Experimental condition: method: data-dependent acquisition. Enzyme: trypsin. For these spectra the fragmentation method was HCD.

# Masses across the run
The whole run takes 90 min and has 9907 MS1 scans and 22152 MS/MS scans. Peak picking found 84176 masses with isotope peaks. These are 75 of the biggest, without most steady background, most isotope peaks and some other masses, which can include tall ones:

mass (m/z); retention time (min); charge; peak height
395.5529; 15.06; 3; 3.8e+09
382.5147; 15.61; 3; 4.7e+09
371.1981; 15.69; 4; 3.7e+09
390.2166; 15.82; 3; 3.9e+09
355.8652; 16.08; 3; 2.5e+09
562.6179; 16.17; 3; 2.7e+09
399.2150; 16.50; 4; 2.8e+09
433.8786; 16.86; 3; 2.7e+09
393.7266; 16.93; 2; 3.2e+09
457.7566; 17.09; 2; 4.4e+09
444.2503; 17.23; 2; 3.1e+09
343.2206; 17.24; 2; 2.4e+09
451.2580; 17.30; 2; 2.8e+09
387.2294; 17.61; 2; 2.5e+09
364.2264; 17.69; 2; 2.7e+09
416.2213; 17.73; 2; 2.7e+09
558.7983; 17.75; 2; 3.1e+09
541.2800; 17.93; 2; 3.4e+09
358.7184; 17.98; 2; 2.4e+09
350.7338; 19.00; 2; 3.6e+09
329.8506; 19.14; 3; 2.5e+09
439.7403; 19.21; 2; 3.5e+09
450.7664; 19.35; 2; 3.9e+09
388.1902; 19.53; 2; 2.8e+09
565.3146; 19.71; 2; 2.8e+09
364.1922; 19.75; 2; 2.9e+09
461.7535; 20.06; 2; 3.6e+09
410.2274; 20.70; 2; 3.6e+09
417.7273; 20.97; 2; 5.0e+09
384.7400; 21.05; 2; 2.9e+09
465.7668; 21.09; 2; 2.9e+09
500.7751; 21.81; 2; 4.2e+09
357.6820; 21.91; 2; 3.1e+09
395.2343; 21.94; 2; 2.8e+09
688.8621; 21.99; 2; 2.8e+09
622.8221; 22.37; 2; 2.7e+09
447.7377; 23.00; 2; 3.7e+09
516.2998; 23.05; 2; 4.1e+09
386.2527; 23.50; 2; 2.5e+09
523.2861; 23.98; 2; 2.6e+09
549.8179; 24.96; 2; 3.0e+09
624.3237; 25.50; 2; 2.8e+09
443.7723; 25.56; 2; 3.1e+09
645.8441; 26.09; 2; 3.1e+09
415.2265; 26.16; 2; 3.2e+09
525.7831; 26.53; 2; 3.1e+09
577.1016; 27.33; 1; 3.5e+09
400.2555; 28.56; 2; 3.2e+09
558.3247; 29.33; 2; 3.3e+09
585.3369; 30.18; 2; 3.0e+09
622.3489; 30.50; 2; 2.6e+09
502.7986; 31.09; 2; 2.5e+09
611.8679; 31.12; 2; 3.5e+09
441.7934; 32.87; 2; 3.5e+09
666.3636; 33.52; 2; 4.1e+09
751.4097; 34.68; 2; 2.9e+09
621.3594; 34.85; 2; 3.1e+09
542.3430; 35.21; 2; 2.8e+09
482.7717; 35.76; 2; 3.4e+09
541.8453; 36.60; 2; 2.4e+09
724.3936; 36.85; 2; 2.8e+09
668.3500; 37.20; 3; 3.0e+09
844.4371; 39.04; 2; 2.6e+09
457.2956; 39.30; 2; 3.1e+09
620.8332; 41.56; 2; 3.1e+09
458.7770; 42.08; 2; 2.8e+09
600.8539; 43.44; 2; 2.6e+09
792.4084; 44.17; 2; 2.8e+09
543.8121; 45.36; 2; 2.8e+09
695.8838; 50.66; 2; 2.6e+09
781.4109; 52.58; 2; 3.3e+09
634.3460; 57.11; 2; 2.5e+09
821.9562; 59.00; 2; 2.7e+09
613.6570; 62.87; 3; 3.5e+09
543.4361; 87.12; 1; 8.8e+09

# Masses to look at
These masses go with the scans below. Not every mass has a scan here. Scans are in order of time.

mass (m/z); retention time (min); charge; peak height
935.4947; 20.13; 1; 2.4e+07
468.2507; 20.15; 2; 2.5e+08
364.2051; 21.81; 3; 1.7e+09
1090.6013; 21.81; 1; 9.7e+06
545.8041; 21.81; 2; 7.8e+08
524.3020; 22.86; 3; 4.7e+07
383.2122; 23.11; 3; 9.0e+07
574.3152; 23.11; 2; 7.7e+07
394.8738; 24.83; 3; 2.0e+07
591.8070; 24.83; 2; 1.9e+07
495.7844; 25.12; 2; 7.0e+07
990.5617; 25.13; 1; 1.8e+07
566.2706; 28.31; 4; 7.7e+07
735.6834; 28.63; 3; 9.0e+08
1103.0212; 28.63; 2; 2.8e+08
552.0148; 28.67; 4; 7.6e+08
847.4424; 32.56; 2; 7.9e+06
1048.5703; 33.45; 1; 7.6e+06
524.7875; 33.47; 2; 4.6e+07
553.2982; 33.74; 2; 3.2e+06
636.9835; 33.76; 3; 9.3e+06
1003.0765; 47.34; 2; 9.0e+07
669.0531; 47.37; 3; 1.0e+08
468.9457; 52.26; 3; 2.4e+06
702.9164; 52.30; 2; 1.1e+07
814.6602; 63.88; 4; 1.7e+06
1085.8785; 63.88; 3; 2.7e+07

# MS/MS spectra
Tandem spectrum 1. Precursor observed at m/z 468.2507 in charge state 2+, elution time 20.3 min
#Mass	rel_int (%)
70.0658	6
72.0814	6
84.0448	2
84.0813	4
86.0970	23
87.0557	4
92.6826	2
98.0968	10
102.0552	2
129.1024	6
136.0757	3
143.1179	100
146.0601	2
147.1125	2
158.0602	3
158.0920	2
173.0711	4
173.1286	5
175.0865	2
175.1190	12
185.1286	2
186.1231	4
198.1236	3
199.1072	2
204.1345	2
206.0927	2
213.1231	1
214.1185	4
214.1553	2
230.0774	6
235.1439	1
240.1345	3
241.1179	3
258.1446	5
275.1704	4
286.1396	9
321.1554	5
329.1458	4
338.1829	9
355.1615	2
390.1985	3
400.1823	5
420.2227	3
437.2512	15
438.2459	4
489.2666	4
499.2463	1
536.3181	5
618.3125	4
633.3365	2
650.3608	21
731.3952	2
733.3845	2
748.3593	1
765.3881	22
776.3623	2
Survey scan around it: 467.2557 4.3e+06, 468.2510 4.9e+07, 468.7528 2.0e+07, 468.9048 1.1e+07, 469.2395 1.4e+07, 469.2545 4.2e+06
Ranked matches:
  [+57.0215]-LDNVVYR, probability 90%
Labelled peaks: 72.0814 = Imm-V, 86.0970 = Imm-L/I, 87.0557 = Imm-N, 136.0757 = Imm-Y, 143.1179 = a1, 158.0920 = y1-NH3, 175.1190 = y1, 186.1231 = internal NV-CO, 214.1185 = internal NV, 230.0774 = internal DN, 258.1446 = a2, 286.1396 = b2, 321.1554 = y2-NH3, 329.1458 = internal DNV, 338.1829 = y2, 400.1823 = b3, 420.2227 = y3-NH3, 437.2512 = y3, 499.2463 = b4, 536.3181 = y4, 633.3365 = y5-NH3, 650.3608 = y5, 748.3593 = y6-NH3, 765.3881 = y6

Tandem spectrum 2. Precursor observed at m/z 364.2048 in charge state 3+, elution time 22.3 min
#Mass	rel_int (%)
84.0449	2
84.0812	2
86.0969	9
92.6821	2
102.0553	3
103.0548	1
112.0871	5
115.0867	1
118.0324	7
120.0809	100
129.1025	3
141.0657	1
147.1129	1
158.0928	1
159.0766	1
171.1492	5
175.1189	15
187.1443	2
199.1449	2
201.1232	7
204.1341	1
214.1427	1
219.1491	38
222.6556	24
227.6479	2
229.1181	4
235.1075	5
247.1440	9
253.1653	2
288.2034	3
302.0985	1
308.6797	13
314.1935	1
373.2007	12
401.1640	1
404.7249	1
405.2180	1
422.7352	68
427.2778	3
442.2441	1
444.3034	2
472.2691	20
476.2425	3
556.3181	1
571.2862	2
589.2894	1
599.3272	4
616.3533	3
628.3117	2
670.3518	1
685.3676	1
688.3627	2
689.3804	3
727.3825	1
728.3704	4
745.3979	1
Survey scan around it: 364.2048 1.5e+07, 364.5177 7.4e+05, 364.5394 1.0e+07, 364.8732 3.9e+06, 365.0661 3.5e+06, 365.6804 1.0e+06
Ranked matches:
  FVVEGDLRR, probability 99%
Labelled peaks: 84.0449 = Imm-E-H2O, 86.0969 = Imm-L/I, 102.0553 = Imm-E, 112.0871 = Imm-R-NH3, 120.0809 = Imm-F, 158.0928 = y1-NH3, 171.1492 = internal VV-CO, 175.1189 = y1, 199.1449 = internal VV, 201.1232 = internal VE-CO, 214.1427 = y3-NH3^2, 219.1491 = a2, 222.6556 = y3^2, 229.1181 = internal VE, 247.1440 = b2, 302.0985 = internal EGD, 308.6797 = y5^2, 314.1935 = y2-NH3, 373.2007 = y6^2, 401.1640 = internal VEGD, 422.7352 = y7^2, 427.2778 = y3-NH3, 442.2441 = internal GDLR, 444.3034 = y3, 472.2691 = y8^2, 599.3272 = y5-NH3, 616.3533 = y5, 727.3825 = y6-H2O, 728.3704 = y6-NH3, 745.3979 = y6

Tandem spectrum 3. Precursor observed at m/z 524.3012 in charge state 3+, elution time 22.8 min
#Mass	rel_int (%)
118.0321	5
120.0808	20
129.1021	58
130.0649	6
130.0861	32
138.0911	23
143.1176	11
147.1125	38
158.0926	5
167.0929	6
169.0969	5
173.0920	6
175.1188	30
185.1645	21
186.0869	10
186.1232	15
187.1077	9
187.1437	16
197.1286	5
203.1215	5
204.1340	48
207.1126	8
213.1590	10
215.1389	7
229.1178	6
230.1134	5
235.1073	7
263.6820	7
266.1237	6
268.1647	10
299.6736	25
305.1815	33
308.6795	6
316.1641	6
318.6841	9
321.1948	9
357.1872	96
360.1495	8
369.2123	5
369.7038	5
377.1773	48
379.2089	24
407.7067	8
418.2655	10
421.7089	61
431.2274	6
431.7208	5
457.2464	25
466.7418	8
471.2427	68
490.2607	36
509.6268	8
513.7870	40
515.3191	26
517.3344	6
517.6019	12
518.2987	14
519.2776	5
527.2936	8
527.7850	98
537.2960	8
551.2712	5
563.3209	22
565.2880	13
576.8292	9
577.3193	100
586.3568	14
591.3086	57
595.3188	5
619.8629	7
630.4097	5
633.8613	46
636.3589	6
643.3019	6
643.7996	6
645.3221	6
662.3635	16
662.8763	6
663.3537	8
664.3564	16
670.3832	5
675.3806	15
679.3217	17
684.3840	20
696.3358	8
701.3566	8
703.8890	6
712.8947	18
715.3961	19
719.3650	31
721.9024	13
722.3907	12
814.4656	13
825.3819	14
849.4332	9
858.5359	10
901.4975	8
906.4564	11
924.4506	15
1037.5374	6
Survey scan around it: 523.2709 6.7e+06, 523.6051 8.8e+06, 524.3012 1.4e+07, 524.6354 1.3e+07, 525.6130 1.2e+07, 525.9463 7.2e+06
Ranked matches:
  [+57.0215]-IRRDDEVIVLTGK, probability 50%
  IRRD[+57.0215]DEVIVLTGK, probability 15%
  another sequence or form, probability 35%
Labelled peaks for the leading candidate: 129.1021 = y1-H2O, 130.0861 = y1-NH3, 143.1176 = a1, 147.1125 = y1, 185.1645 = internal VI-CO, 186.1232 = y2-H2O, 187.1077 = y2-NH3, 187.1437 = internal LT-CO, 197.1286 = internal LT-H2O, 204.1340 = y2, 213.1590 = internal VI, 215.1389 = internal LT, 229.1178 = internal EV, 299.6736 = b4^2, 305.1815 = y3, 357.1872 = b5^2, 418.2655 = y4, 421.7089 = b6^2, 471.2427 = b7^2, 517.3344 = y5, 518.2987 = prec-H2O^3, 527.7850 = b8^2, 577.3193 = b9^2, 633.8613 = b10^2, 675.3806 = b11-H2O^2, 684.3840 = b11^2, 696.3358 = b5-NH3, 703.8890 = b12-H2O^2, 712.8947 = b12^2, 825.3819 = b6-NH3, 858.5359 = y8, 924.4506 = b7-NH3, 1037.5374 = b8-NH3

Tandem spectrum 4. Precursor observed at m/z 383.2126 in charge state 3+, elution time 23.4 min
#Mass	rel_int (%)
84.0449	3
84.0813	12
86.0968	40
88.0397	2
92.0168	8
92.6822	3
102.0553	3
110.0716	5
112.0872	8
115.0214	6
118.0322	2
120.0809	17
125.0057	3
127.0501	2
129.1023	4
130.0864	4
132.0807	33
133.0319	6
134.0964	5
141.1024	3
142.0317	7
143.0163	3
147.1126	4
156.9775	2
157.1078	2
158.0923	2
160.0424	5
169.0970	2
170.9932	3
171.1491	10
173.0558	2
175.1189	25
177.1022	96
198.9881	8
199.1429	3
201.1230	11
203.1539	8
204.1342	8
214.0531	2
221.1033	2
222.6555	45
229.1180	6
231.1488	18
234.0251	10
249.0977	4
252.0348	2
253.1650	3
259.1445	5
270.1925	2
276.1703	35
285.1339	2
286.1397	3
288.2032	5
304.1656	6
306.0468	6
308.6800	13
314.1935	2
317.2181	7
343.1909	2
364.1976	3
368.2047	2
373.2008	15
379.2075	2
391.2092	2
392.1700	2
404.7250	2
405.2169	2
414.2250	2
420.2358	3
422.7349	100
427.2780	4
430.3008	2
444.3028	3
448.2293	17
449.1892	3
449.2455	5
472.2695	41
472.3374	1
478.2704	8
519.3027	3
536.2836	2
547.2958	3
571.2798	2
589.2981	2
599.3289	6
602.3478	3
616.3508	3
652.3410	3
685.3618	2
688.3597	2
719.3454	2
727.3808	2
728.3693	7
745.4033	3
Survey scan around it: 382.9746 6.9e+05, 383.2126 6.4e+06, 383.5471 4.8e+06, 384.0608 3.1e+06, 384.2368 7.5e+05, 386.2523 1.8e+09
Relative to scan 2, the neutral mass is about 57.02 Da heavier. Shared peaks include scan 2's y1, y3, y3^2, y5, y5^2, y6^2, y7^2 and y8^2. Moved by the same mass: scan 2's b2 to 304.1656.
Ranked matches:
  [+57.0215]-FVVEGDLRR, probability 90%
Labelled peaks: 84.0449 = Imm-E-H2O, 86.0968 = Imm-L/I, 88.0397 = Imm-D, 102.0553 = Imm-E, 112.0872 = Imm-R-NH3, 120.0809 = Imm-F, 157.1078 = y1-H2O, 158.0923 = y1-NH3, 171.1491 = internal VV-CO, 173.0558 = internal GD, 175.1189 = y1, 177.1022 = a1, 199.1429 = internal VV, 201.1230 = internal VE-CO, 222.6555 = y3^2, 229.1180 = internal VE, 270.1925 = internal LR, 276.1703 = a2, 286.1397 = internal VEG, 304.1656 = b2, 308.6800 = y5^2, 314.1935 = y2-NH3, 364.1976 = y6-H2O^2, 373.2008 = y6^2, 414.2250 = y7-NH3^2, 422.7349 = y7^2, 427.2780 = y3-NH3, 444.3028 = y3, 472.2695 = y8^2, 589.2981 = b5, 599.3289 = y5-NH3, 616.3508 = y5, 727.3808 = y6-H2O, 728.3693 = y6-NH3

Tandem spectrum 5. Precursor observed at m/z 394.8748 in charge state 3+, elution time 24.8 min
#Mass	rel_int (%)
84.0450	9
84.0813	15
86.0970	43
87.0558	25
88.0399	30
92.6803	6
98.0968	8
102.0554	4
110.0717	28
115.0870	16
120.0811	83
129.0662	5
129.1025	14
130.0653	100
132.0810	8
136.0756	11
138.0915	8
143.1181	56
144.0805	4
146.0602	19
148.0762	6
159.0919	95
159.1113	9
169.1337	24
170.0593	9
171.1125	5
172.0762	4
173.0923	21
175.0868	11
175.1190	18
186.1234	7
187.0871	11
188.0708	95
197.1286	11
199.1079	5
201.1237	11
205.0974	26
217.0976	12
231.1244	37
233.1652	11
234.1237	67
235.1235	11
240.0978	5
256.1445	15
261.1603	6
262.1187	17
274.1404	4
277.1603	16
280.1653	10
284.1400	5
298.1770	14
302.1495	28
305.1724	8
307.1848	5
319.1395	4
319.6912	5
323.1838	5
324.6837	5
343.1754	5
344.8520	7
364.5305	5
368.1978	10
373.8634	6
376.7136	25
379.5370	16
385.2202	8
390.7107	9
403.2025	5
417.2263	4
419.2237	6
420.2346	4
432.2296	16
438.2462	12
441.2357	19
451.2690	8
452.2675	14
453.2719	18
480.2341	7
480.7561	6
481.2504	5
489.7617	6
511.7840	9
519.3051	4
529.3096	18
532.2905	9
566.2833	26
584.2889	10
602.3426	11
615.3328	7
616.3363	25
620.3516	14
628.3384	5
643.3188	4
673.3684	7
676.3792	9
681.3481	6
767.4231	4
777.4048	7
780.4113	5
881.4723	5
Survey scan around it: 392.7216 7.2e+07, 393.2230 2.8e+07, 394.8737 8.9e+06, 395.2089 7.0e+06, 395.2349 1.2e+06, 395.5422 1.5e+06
Ranked matches:
  NFGKHPVTPW, probability 99%
Labelled peaks: 84.0813 = Imm-K-NH3, 87.0558 = a1, 110.0717 = Imm-H, 120.0811 = Imm-F, 159.0919 = Imm-W, 187.0871 = y1-H2O, 205.0974 = y1, 234.1237 = a2, 262.1187 = b2, 280.1653 = internal PVT-H2O, 284.1400 = b5-NH3^2, 298.1770 = internal PVT, 302.1495 = y2, 319.1395 = b3, 323.1838 = internal GKH, 390.7107 = b7^2, 403.2025 = y3, 420.2346 = internal GKHP, 432.2296 = b8-H2O^2, 441.2357 = b8^2, 480.7561 = b9-H2O^2, 481.2504 = b9-NH3^2, 489.7617 = b9^2, 566.2833 = b5-H2O, 584.2889 = b5, 681.3481 = b6, 780.4113 = b7, 881.4723 = b8

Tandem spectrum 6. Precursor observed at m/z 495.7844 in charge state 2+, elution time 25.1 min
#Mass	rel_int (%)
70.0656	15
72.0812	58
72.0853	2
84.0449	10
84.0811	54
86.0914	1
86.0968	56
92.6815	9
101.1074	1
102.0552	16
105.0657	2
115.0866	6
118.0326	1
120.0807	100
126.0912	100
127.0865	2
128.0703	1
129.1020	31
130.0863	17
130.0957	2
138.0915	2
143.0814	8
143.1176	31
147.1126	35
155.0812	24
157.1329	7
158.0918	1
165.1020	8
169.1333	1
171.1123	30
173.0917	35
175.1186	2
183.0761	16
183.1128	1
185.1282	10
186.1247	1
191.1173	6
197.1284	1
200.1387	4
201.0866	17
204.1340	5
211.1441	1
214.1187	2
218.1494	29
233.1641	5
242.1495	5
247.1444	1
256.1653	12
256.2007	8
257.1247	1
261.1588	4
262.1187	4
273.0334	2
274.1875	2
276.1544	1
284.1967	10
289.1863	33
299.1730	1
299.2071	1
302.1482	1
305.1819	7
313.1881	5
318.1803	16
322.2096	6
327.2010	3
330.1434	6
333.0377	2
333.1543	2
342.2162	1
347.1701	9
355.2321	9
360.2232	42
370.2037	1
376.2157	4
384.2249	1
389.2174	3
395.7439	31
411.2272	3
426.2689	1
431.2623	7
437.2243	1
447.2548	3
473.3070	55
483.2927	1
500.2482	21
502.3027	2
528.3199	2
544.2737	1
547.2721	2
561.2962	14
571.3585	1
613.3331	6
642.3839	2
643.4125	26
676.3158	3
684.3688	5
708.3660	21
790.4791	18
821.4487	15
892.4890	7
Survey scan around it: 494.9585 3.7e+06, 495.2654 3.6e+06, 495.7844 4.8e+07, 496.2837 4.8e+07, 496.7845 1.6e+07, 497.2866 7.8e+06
Ranked matches:
  EAFK[+42.0106]LAAAK, probability 90%
Labelled peaks: 84.0449 = Imm-E-H2O, 84.0811 = Imm-K-NH3, 86.0968 = Imm-L/I, 101.1074 = Imm-K, 102.0552 = a1, 115.0866 = internal AA-CO, 120.0807 = Imm-F, 126.0912 = Imm-K(ac)-NH3, 129.1020 = y1-H2O, 130.0863 = y1-NH3, 143.0814 = internal AA, 143.1176 = Imm-K(ac), 147.1126 = y1, 157.1329 = internal LA-CO, 173.0917 = a2, 183.0761 = b2-H2O, 185.1282 = internal LA, 200.1387 = y2-H2O, 201.0866 = b2, 214.1187 = internal AAA, 218.1494 = y2, 256.1653 = internal LAA, 256.2007 = internal K[+42.0106]L-CO, 284.1967 = internal K[+42.0106]L, 289.1863 = y3, 318.1803 = internal FK[+42.0106], 322.2096 = y6^2, 327.2010 = internal LAAA, 330.1434 = b3-H2O, 355.2321 = internal K[+42.0106]LA, 360.2232 = y4, 389.2174 = internal AFK[+42.0106], 395.7439 = y7^2, 426.2689 = internal K[+42.0106]LAA, 431.2623 = y8^2, 473.3070 = y5, 500.2482 = b4-H2O, 502.3027 = internal AFK[+42.0106]L, 613.3331 = b5-H2O, 643.4125 = y6, 684.3688 = b6-H2O, 790.4791 = y7

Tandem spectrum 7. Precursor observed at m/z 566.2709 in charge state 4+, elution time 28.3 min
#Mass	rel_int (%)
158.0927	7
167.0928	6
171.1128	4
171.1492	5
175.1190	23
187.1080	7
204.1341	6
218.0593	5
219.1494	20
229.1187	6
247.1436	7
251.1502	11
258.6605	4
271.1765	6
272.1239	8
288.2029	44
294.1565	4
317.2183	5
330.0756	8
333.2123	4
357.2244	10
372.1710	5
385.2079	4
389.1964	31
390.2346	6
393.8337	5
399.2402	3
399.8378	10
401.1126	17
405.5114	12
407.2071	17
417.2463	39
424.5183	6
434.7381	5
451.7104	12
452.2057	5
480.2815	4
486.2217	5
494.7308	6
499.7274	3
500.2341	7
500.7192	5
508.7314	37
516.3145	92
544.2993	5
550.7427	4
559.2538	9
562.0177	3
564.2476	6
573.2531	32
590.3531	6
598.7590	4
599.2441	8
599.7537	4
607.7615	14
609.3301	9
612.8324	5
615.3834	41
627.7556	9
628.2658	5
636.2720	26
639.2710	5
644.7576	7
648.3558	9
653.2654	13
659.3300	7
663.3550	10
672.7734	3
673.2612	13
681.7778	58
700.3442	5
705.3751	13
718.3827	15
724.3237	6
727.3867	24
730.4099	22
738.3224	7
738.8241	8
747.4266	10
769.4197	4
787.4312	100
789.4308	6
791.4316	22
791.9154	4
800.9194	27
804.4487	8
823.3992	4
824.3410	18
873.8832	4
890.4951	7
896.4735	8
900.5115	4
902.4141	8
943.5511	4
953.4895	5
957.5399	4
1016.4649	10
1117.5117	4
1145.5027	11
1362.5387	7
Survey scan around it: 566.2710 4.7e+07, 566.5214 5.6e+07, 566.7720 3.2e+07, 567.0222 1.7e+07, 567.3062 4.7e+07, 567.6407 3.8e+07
Ranked matches:
  LHVH[+57.0215]DENNEC[+57.0215]GIGDVVEIR, probability 60%
  LH[+57.0215]VHDENNEC[+57.0215]GIGDVVEIR, probability 5%
  [+57.0215]-LHVHDENNEC[+57.0215]GIGDVVEIR, probability 5%
  another sequence or form, probability 30%
Labelled peaks for the leading candidate: 158.0927 = y1-NH3, 171.1128 = internal GI, 175.1190 = y1, 218.0593 = internal C[+57.0215]G, 229.1187 = internal VE, 251.1502 = b2, 258.6605 = y4^2, 271.1765 = y2-NH3, 272.1239 = internal GDV, 288.2029 = y2, 294.1565 = internal VH[+57.0215], 385.2079 = internal IGDV, 399.2402 = y3-H2O, 417.2463 = y3, 451.7104 = b7^2, 499.7274 = b8-H2O^2, 508.7314 = b8^2, 516.3145 = y4, 544.2993 = b4, 562.0177 = prec-NH3^4, 564.2476 = b9-H2O^2, 573.2531 = b9^2, 615.3834 = y5, 644.7576 = b10-NH3^2, 653.2654 = b10^2, 659.3300 = b5, 672.7734 = b11-H2O^2, 673.2612 = b11-NH3^2, 681.7778 = b11^2, 730.4099 = y6, 738.3224 = b12^2, 738.8241 = b12^2+i, 769.4197 = y7-H2O, 787.4312 = y7, 824.3410 = b14^2, 873.8832 = b15^2, 900.5115 = y8, 902.4141 = b7, 957.5399 = y9, 1016.4649 = b8, 1145.5027 = b9, 1362.5387 = b11

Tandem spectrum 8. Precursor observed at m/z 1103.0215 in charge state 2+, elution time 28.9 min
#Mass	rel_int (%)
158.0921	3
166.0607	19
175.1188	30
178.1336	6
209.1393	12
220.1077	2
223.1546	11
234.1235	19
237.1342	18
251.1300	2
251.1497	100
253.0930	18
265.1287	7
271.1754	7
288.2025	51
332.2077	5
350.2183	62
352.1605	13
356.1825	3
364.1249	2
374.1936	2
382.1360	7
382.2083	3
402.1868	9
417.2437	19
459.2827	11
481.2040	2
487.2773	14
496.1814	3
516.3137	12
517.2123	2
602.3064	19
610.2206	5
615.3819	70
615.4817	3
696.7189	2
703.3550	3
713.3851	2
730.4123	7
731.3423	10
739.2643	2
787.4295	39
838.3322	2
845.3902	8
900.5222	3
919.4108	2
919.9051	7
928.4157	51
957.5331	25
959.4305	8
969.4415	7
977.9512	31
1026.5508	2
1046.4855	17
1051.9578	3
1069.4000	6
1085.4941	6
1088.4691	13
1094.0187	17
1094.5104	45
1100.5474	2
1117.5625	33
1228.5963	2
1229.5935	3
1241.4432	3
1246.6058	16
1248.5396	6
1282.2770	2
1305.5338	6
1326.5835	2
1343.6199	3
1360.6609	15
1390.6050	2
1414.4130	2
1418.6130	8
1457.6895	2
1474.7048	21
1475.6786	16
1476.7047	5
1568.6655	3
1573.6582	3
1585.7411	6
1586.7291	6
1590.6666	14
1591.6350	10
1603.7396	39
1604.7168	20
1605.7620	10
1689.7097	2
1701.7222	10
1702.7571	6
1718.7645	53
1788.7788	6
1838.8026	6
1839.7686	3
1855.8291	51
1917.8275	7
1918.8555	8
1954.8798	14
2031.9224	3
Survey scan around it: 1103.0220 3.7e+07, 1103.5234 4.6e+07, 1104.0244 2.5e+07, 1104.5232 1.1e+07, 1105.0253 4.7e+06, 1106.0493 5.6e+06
Ranked matches:
  LHVHDENNEC[+57.0215]GIGDVVEIR, probability 99%
Labelled peaks: 158.0921 = y1-NH3, 175.1188 = y1, 209.1393 = internal HV-CO, 223.1546 = a2, 237.1342 = internal HV, 251.1497 = b2, 253.0930 = internal HD, 271.1754 = y2-NH3, 288.2025 = y2, 332.2077 = b3-H2O, 350.2183 = b3, 352.1605 = internal VHD, 364.1249 = internal HDE-H2O, 374.1936 = internal HVH, 382.1360 = internal HDE, 417.2437 = y3, 459.2827 = a4, 481.2040 = internal VHDE, 487.2773 = b4, 496.1814 = internal HDEN, 516.3137 = y4, 602.3064 = b5, 615.3819 = y5, 703.3550 = a6, 713.3851 = y6-NH3, 730.4123 = y6, 731.3423 = b6, 787.4295 = y7, 845.3902 = b7, 900.5222 = y8, 919.4108 = y16-H2O^2, 919.9051 = y16-NH3^2, 928.4157 = y16^2, 957.5331 = y9, 959.4305 = b8, 969.4415 = y17-NH3^2, 977.9512 = y17^2, 1046.4855 = y18^2, 1088.4691 = b9, 1094.0187 = prec-H2O^2, 1094.5104 = prec-NH3^2, 1100.5474 = y10-NH3, 1117.5625 = y10, 1228.5963 = y11-H2O, 1229.5935 = y11-NH3, 1246.6058 = y11, 1305.5338 = b11, 1343.6199 = y12-NH3, 1360.6609 = y12, 1418.6130 = b12, 1457.6895 = y13-NH3, 1474.7048 = y13, 1573.6582 = b14-NH3, 1585.7411 = y14-H2O, 1586.7291 = y14-NH3, 1590.6666 = b14, 1603.7396 = y14, 1689.7097 = b15, 1701.7222 = y15-NH3, 1718.7645 = y15, 1788.7788 = b16, 1838.8026 = y16-NH3, 1855.8291 = y16, 1917.8275 = b17, 1954.8798 = y17

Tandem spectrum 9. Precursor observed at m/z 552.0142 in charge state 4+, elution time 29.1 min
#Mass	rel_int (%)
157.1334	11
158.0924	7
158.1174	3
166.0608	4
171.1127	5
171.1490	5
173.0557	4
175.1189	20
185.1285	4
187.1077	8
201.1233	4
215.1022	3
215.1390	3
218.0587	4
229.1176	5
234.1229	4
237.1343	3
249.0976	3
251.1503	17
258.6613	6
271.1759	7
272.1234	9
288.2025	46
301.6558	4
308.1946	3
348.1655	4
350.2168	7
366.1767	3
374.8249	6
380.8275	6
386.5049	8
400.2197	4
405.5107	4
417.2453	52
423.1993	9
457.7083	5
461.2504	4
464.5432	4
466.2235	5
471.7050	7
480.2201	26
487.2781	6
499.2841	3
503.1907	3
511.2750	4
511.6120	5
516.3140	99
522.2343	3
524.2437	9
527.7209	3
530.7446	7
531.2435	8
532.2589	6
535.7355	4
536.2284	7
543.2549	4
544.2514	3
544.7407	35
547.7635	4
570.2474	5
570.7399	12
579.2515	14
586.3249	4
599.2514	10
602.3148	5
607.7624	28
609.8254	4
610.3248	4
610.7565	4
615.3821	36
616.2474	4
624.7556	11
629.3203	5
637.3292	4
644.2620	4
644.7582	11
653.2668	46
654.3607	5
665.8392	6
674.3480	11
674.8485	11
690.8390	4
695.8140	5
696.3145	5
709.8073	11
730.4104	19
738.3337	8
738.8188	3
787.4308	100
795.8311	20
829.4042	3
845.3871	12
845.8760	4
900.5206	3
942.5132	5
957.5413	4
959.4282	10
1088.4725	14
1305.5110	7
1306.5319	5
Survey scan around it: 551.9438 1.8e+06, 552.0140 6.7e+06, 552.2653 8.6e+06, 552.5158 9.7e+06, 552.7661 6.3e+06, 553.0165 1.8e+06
The same neutral mass as scan 8, in a different charge state and at about the same time. Recurring here: scan 8's y2, y3, y4, y5, y6, y7, y8 and y9.
Ranked matches:
  LHVHDENNEC[+57.0215]GIGDVVEIR, probability 99%
Labelled peaks: 158.0924 = y1-NH3, 171.1127 = internal GI, 173.0557 = internal GD, 175.1189 = y1, 187.1077 = internal DV-CO, 201.1233 = internal VE-CO, 215.1022 = internal DV, 218.0587 = internal C[+57.0215]G, 229.1176 = internal VE, 237.1343 = internal HV, 251.1503 = b2, 258.6613 = y4^2, 271.1759 = y2-NH3, 272.1234 = internal GDV, 288.2025 = y2, 301.6558 = b5^2, 308.1946 = y5^2, 350.2168 = b3, 366.1767 = b6^2, 400.2197 = y3-NH3, 417.2453 = y3, 423.1993 = b7^2, 471.7050 = b8-NH3^2, 480.2201 = b8^2, 487.2781 = b4, 499.2841 = y4-NH3, 516.3140 = y4, 535.7355 = b9-H2O^2, 536.2284 = b9-NH3^2, 544.7407 = b9^2, 547.7635 = prec-NH3^4, 615.3821 = y5, 616.2474 = b10-NH3^2, 624.7556 = b10^2, 644.2620 = b11-H2O^2, 644.7582 = b11-NH3^2, 653.2668 = b11^2, 709.8073 = b12^2, 730.4104 = y6, 787.4308 = y7, 795.8311 = b14^2, 845.3871 = b7, 900.5206 = y8, 957.5413 = y9, 959.4282 = b8, 1088.4725 = b9

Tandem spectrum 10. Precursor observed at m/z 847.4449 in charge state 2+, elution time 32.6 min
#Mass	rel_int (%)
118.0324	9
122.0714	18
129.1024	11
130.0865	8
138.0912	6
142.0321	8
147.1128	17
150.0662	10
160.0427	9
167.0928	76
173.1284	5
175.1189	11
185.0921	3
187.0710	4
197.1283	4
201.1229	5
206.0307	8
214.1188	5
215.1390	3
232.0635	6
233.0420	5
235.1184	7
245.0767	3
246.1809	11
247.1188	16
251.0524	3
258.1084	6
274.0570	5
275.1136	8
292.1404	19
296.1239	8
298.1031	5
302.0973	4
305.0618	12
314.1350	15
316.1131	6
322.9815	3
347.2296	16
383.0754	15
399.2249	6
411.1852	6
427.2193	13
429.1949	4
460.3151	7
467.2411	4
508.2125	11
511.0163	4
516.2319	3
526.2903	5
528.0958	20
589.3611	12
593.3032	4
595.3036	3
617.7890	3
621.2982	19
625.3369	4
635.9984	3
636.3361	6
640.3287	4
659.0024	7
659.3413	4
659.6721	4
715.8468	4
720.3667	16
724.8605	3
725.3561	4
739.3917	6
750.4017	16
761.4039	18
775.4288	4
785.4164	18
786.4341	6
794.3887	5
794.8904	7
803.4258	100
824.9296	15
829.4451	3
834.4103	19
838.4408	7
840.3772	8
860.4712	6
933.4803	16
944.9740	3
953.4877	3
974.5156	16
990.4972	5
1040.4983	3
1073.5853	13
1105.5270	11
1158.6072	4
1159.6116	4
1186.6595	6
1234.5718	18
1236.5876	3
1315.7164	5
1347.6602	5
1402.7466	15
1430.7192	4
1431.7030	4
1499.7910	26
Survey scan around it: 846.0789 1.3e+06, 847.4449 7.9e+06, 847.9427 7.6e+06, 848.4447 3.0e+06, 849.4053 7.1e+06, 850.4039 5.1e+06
Ranked matches:
  H[+57.0215]PSEIVNVGDEITVK, probability 85%
  [+57.0215]-HPSEIVNVGDEITVK, probability 5%
Labelled peaks for the leading candidate: 129.1024 = y1-H2O, 130.0865 = y1-NH3, 147.1128 = y1, 167.0928 = a1, 173.1284 = internal TV-CO, 185.0921 = internal PS, 197.1283 = internal IT-H2O, 201.1229 = internal TV, 214.1188 = internal VN, 215.1390 = internal IT, 245.0767 = internal DE, 246.1809 = y2, 292.1404 = b2, 296.1239 = internal PSE-H2O, 302.0973 = internal GDE, 314.1350 = internal PSE, 347.2296 = y3, 427.2193 = internal PSEI, 460.3151 = y4, 467.2411 = b8^2, 508.2125 = b4, 526.2903 = internal PSEIV, 589.3611 = y5, 593.3032 = a5, 617.7890 = b11^2, 621.2982 = b5, 640.3287 = internal PSEIVN, 715.8468 = b13-H2O^2, 720.3667 = b6, 724.8605 = b13^2, 725.3561 = b13^2+i, 750.4017 = y14^2, 761.4039 = y7, 834.4103 = b7, 838.4408 = prec-H2O^2, 860.4712 = y8, 933.4803 = b8, 974.5156 = y9, 990.4972 = b9, 1073.5853 = y10, 1105.5270 = b10, 1186.6595 = y11, 1234.5718 = b11, 1315.7164 = y12, 1347.6602 = b12, 1402.7466 = y13, 1499.7910 = y14

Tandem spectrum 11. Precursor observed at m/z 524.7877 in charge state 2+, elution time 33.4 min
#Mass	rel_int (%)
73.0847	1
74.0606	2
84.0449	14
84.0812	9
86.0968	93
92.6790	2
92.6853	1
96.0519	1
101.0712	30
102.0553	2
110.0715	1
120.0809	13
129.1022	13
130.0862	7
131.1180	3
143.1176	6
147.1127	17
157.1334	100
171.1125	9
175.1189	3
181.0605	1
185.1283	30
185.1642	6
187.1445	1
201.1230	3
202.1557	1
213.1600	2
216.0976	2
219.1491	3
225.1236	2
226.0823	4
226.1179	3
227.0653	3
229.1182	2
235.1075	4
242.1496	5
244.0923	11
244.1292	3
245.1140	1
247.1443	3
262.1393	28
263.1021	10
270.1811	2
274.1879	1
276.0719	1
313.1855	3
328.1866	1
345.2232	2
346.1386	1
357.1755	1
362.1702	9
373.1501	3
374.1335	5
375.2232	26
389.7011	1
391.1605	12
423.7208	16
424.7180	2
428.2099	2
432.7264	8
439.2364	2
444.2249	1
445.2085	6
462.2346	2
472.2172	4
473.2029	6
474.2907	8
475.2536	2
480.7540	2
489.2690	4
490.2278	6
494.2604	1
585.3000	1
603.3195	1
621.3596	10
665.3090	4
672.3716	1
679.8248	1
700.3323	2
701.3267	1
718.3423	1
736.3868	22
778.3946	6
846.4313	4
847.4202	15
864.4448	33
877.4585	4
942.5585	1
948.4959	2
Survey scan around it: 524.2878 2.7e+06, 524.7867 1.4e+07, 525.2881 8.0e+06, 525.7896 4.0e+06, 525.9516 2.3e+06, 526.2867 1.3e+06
Ranked matches:
  ALQDFVIDK, probability 99%
Labelled peaks: 84.0449 = Imm-Q-NH3, 84.0812 = Imm-K-NH3, 86.0968 = Imm-L/I, 101.0712 = Imm-Q, 120.0809 = Imm-F, 129.1022 = y1-H2O, 130.0862 = y1-NH3, 147.1127 = y1, 157.1334 = a2, 185.1283 = b2, 185.1642 = internal VI-CO, 201.1230 = internal ID-CO, 213.1600 = internal VI, 216.0976 = internal QD-CO, 219.1491 = internal FV-CO, 229.1182 = internal ID, 235.1075 = internal DF-CO, 242.1496 = internal LQ, 244.0923 = internal QD, 244.1292 = y2-H2O, 245.1140 = y2-NH3, 247.1443 = internal FV, 262.1393 = y2, 263.1021 = internal DF, 313.1855 = b3, 328.1866 = internal VID, 357.1755 = internal LQD, 362.1702 = internal DFV, 375.2232 = y3, 391.1605 = internal QDF, 423.7208 = y7-H2O^2, 428.2099 = b4, 432.7264 = y7^2, 474.2907 = y4, 475.2536 = internal DFVI, 480.7540 = y8-NH3^2, 489.2690 = y8^2, 490.2278 = internal QDFV, 621.3596 = y5, 736.3868 = y6, 846.4313 = y7-H2O, 847.4202 = y7-NH3, 864.4448 = y7

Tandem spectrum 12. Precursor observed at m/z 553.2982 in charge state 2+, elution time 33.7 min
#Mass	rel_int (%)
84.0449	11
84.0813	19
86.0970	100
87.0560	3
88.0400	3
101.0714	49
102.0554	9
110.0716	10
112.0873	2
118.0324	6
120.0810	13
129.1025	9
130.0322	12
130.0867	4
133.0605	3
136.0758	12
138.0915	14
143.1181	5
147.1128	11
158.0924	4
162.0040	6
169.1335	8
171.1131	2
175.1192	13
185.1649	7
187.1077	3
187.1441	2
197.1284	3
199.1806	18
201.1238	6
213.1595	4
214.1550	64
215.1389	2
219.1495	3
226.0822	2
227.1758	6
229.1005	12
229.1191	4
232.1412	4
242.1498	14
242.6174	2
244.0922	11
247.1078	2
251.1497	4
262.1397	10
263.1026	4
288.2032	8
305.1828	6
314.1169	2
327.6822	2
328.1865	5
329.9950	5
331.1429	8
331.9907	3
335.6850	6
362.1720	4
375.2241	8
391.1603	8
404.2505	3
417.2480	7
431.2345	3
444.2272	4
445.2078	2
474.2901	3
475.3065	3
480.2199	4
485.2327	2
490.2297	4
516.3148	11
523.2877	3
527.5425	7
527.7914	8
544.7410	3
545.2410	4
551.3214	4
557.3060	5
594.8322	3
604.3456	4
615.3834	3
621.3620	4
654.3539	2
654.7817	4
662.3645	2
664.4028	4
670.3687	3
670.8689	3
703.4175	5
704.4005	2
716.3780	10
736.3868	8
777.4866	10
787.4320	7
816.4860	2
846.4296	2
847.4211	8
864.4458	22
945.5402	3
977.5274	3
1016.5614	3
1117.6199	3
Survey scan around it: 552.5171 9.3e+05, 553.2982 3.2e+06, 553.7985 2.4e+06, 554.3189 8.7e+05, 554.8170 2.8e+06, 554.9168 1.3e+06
Relative to scan 11, the neutral mass is about 57.02 Da heavier. The peaks in common include scan 11's y1, y2, y3, y4, y5, y6 and y7. Moved by the same mass: that scan's b2 to 242.1498, b4 to 485.2327.
Ranked matches:
  [+57.0215]-ALQDFVIDK, probability 80%
  another sequence or form, probability 20%
Labelled peaks: 84.0449 = Imm-Q-NH3, 84.0813 = Imm-K-NH3, 86.0970 = Imm-L/I, 88.0400 = Imm-D, 101.0714 = a1, 120.0810 = Imm-F, 129.1025 = y1-H2O, 130.0867 = y1-NH3, 147.1128 = y1, 185.1649 = internal VI-CO, 201.1238 = internal ID-CO, 213.1595 = internal VI, 214.1550 = a2, 229.1191 = internal ID, 242.1498 = b2, 244.0922 = internal QD, 262.1397 = y2, 263.1026 = internal DF, 328.1865 = internal VID, 362.1720 = internal DFV, 375.2241 = y3, 391.1603 = internal QDF, 474.2901 = y4, 485.2327 = b4, 490.2297 = internal QDFV, 621.3620 = y5, 736.3868 = y6, 846.4296 = y7-H2O, 847.4211 = y7-NH3, 864.4458 = y7, 977.5274 = y8

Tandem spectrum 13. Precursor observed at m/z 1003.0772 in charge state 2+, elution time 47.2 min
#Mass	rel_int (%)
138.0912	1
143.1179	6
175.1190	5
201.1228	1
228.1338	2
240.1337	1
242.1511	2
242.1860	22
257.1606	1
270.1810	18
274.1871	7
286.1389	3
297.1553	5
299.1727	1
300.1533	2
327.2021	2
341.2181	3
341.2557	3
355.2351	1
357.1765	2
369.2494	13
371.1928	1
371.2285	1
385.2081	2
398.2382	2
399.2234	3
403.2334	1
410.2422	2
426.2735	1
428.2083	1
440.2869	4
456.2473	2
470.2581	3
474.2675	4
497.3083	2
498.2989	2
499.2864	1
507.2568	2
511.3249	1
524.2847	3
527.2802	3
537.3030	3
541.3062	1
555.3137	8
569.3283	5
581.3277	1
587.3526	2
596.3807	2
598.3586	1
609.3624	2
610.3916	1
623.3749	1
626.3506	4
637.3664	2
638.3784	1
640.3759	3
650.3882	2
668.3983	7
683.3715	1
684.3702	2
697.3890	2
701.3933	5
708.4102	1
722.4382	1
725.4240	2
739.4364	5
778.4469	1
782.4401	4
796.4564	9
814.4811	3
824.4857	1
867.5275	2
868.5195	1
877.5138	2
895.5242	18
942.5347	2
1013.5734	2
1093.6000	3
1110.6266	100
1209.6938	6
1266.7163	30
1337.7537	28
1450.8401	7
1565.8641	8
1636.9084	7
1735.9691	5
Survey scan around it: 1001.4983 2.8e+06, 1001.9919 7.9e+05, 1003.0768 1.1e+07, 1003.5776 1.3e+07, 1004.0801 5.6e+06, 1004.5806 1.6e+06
Ranked matches:
  K[+42.0106]VVADIAGVPAQINIAEVR, probability 90%
Labelled peaks: 143.1179 = a1, 175.1190 = y1, 228.1338 = internal IN, 242.1511 = internal QI, 242.1860 = a2, 257.1606 = y2-NH3, 270.1810 = b2, 274.1871 = y2, 286.1389 = internal VAD, 297.1553 = internal PAQ, 299.1727 = internal NIA, 300.1533 = internal ADI, 341.2181 = internal INI, 341.2557 = a3, 357.1765 = internal DIAG, 369.2494 = b3, 371.1928 = internal ADIA, 385.2081 = internal VVAD, 399.2234 = internal VADI, 403.2334 = y3, 410.2422 = internal PAQI, 440.2869 = b4, 474.2675 = y4, 524.2847 = internal PAQIN, 537.3030 = b5-H2O, 555.3137 = b5, 587.3526 = y5, 637.3664 = internal PAQINI, 650.3882 = b6-H2O, 668.3983 = b6, 684.3702 = y6-NH3, 701.3933 = y6, 739.4364 = b7, 778.4469 = b8-H2O, 796.4564 = b8, 814.4811 = y7, 867.5275 = a9, 877.5138 = b9-H2O, 895.5242 = b9, 942.5347 = y8, 1013.5734 = y9, 1093.6000 = y10-NH3, 1110.6266 = y10, 1209.6938 = y11, 1266.7163 = y12, 1337.7537 = y13, 1450.8401 = y14, 1565.8641 = y15, 1636.9084 = y16, 1735.9691 = y17

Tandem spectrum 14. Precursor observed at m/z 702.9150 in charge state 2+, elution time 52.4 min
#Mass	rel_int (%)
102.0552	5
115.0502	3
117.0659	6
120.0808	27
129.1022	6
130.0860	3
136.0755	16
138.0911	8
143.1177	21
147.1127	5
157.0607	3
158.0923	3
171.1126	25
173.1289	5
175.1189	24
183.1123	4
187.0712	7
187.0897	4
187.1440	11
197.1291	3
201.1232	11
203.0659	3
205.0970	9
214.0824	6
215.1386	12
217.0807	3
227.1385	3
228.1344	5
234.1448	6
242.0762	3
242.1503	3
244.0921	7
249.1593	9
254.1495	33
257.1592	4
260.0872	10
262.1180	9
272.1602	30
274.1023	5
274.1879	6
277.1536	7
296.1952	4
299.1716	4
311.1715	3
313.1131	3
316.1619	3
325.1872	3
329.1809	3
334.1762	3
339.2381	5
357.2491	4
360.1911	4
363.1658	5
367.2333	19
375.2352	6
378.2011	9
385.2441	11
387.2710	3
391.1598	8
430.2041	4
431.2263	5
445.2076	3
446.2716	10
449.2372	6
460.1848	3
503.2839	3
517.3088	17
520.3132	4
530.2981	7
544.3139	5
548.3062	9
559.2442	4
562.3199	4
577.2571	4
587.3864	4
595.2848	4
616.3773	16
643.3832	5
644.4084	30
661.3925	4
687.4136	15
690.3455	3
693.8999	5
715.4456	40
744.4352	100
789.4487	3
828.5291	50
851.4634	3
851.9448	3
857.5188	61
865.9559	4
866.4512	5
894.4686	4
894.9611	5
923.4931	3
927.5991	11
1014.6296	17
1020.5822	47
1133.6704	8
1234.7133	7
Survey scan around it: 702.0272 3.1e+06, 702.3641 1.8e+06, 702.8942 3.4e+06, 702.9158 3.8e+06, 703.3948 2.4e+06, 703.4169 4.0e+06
Ranked matches:
  AVTLYLGAVAATVR, probability 99%
Labelled peaks: 136.0755 = Imm-Y, 143.1177 = a2, 158.0923 = y1-NH3, 171.1126 = b2, 173.1289 = internal VT-CO, 175.1189 = y1, 183.1123 = internal VT-H2O, 187.1440 = internal TL-CO, 197.1291 = internal TL-H2O, 201.1232 = internal VT, 215.1386 = internal TL, 228.1344 = internal GAV, 242.1503 = internal LGA, 249.1593 = internal LY-CO, 254.1495 = b3-H2O, 257.1592 = y2-NH3, 272.1602 = b3, 274.1879 = y2, 277.1536 = internal LY, 299.1716 = internal GAVA, 334.1762 = internal YLG, 357.2491 = a4, 360.1911 = internal TLY-H2O, 367.2333 = b4-H2O, 375.2352 = y3, 378.2011 = internal TLY, 385.2441 = b4, 446.2716 = y4, 517.3088 = y5, 520.3132 = a5, 530.2981 = b5-H2O, 548.3062 = b5, 616.3773 = y6, 643.3832 = b6-H2O, 661.3925 = b6, 687.4136 = y7, 744.4352 = y8, 789.4487 = b8, 857.5188 = y9, 1020.5822 = y10, 1133.6704 = y11, 1234.7133 = y12
Another precursor seems to contribute: FGGESVLAGSIIVR (2+, m/z 702.89): 205.0970 = b2, 262.1180 = b3, 387.2710 = y3, 391.1598 = b4, 577.2571 = b6, 587.3864 = y5, 644.4084 = y6, 690.3455 = b7, 715.4456 = y7, 828.5291 = y8, 927.5991 = y9, 1014.6296 = y10

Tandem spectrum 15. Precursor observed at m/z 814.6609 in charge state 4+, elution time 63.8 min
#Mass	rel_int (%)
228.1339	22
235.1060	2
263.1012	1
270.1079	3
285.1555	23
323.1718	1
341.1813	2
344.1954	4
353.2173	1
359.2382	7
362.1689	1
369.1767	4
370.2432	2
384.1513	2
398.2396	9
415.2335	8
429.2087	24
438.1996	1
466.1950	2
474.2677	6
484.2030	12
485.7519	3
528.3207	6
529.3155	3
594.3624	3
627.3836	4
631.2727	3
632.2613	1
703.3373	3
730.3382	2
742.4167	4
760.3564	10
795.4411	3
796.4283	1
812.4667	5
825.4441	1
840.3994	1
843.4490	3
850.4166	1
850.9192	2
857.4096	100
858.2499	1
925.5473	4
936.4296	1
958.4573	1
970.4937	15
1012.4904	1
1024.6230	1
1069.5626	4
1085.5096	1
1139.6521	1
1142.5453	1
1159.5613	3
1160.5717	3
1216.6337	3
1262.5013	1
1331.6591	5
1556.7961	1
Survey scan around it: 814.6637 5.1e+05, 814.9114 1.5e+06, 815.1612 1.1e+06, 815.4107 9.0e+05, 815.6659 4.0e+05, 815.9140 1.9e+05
Ranked matches:
  NLGIPVFAIVDTNSDPDGVDFVIPGNDDAIR, probability 99%
Labelled peaks: 228.1339 = b2, 235.1060 = internal DF-CO, 263.1012 = internal DF, 270.1079 = internal PDG, 285.1555 = b3, 344.1954 = internal PVF, 359.2382 = y3, 362.1689 = internal VDF, 369.1767 = internal PDGV, 370.2432 = a4, 384.1513 = internal PGND, 398.2396 = b4, 415.2335 = internal PVFA, 429.2087 = y8^2, 474.2677 = y4, 484.2030 = internal PDGVD, 485.7519 = y9^2, 528.3207 = internal PVFAI, 594.3624 = b6, 627.3836 = internal PVFAIV, 631.2727 = internal PDGVDF, 703.3373 = y6, 760.3564 = y7, 795.4411 = b8-NH3, 812.4667 = b8, 850.4166 = y16^2, 850.9192 = y16^2+i, 857.4096 = y8, 925.5473 = b9, 970.4937 = y9, 1024.6230 = b10, 1069.5626 = y10, 1139.6521 = b11, 1216.6337 = y11, 1331.6591 = y12, 1556.7961 = b15

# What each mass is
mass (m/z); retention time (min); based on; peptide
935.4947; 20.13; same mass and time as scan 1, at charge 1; [+57.0215]-LDNVVYR
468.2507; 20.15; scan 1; [+57.0215]-LDNVVYR
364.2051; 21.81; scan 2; FVVEGDLRR
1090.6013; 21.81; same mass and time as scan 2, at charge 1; FVVEGDLRR
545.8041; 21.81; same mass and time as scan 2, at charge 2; FVVEGDLRR
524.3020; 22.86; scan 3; [+57.0215]-IRRDDEVIVLTGK (uncertain)
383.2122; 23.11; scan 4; [+57.0215]-FVVEGDLRR
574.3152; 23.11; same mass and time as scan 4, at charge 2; [+57.0215]-FVVEGDLRR
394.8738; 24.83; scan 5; NFGKHPVTPW
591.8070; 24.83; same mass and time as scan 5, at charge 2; NFGKHPVTPW
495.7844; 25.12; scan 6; EAFK[+42.0106]LAAAK
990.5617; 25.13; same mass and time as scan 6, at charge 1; EAFK[+42.0106]LAAAK
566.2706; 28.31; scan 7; LHVH[+57.0215]DENNEC[+57.0215]GIGDVVEIR (uncertain)
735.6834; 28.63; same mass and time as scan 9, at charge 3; LHVHDENNEC[+57.0215]GIGDVVEIR
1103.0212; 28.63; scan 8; LHVHDENNEC[+57.0215]GIGDVVEIR
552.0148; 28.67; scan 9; LHVHDENNEC[+57.0215]GIGDVVEIR
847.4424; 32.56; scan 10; H[+57.0215]PSEIVNVGDEITVK (site uncertain)
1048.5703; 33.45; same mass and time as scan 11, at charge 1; ALQDFVIDK
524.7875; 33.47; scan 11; ALQDFVIDK
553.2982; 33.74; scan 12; [+57.0215]-ALQDFVIDK (uncertain)
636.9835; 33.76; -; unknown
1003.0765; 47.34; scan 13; K[+42.0106]VVADIAGVPAQINIAEVR
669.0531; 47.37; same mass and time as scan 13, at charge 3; K[+42.0106]VVADIAGVPAQINIAEVR
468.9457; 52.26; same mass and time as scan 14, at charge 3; AVTLYLGAVAATVR
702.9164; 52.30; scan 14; AVTLYLGAVAATVR
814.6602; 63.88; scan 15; NLGIPVFAIVDTNSDPDGVDFVIPGNDDAIR
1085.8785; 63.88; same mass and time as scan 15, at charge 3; NLGIPVFAIVDTNSDPDGVDFVIPGNDDAIR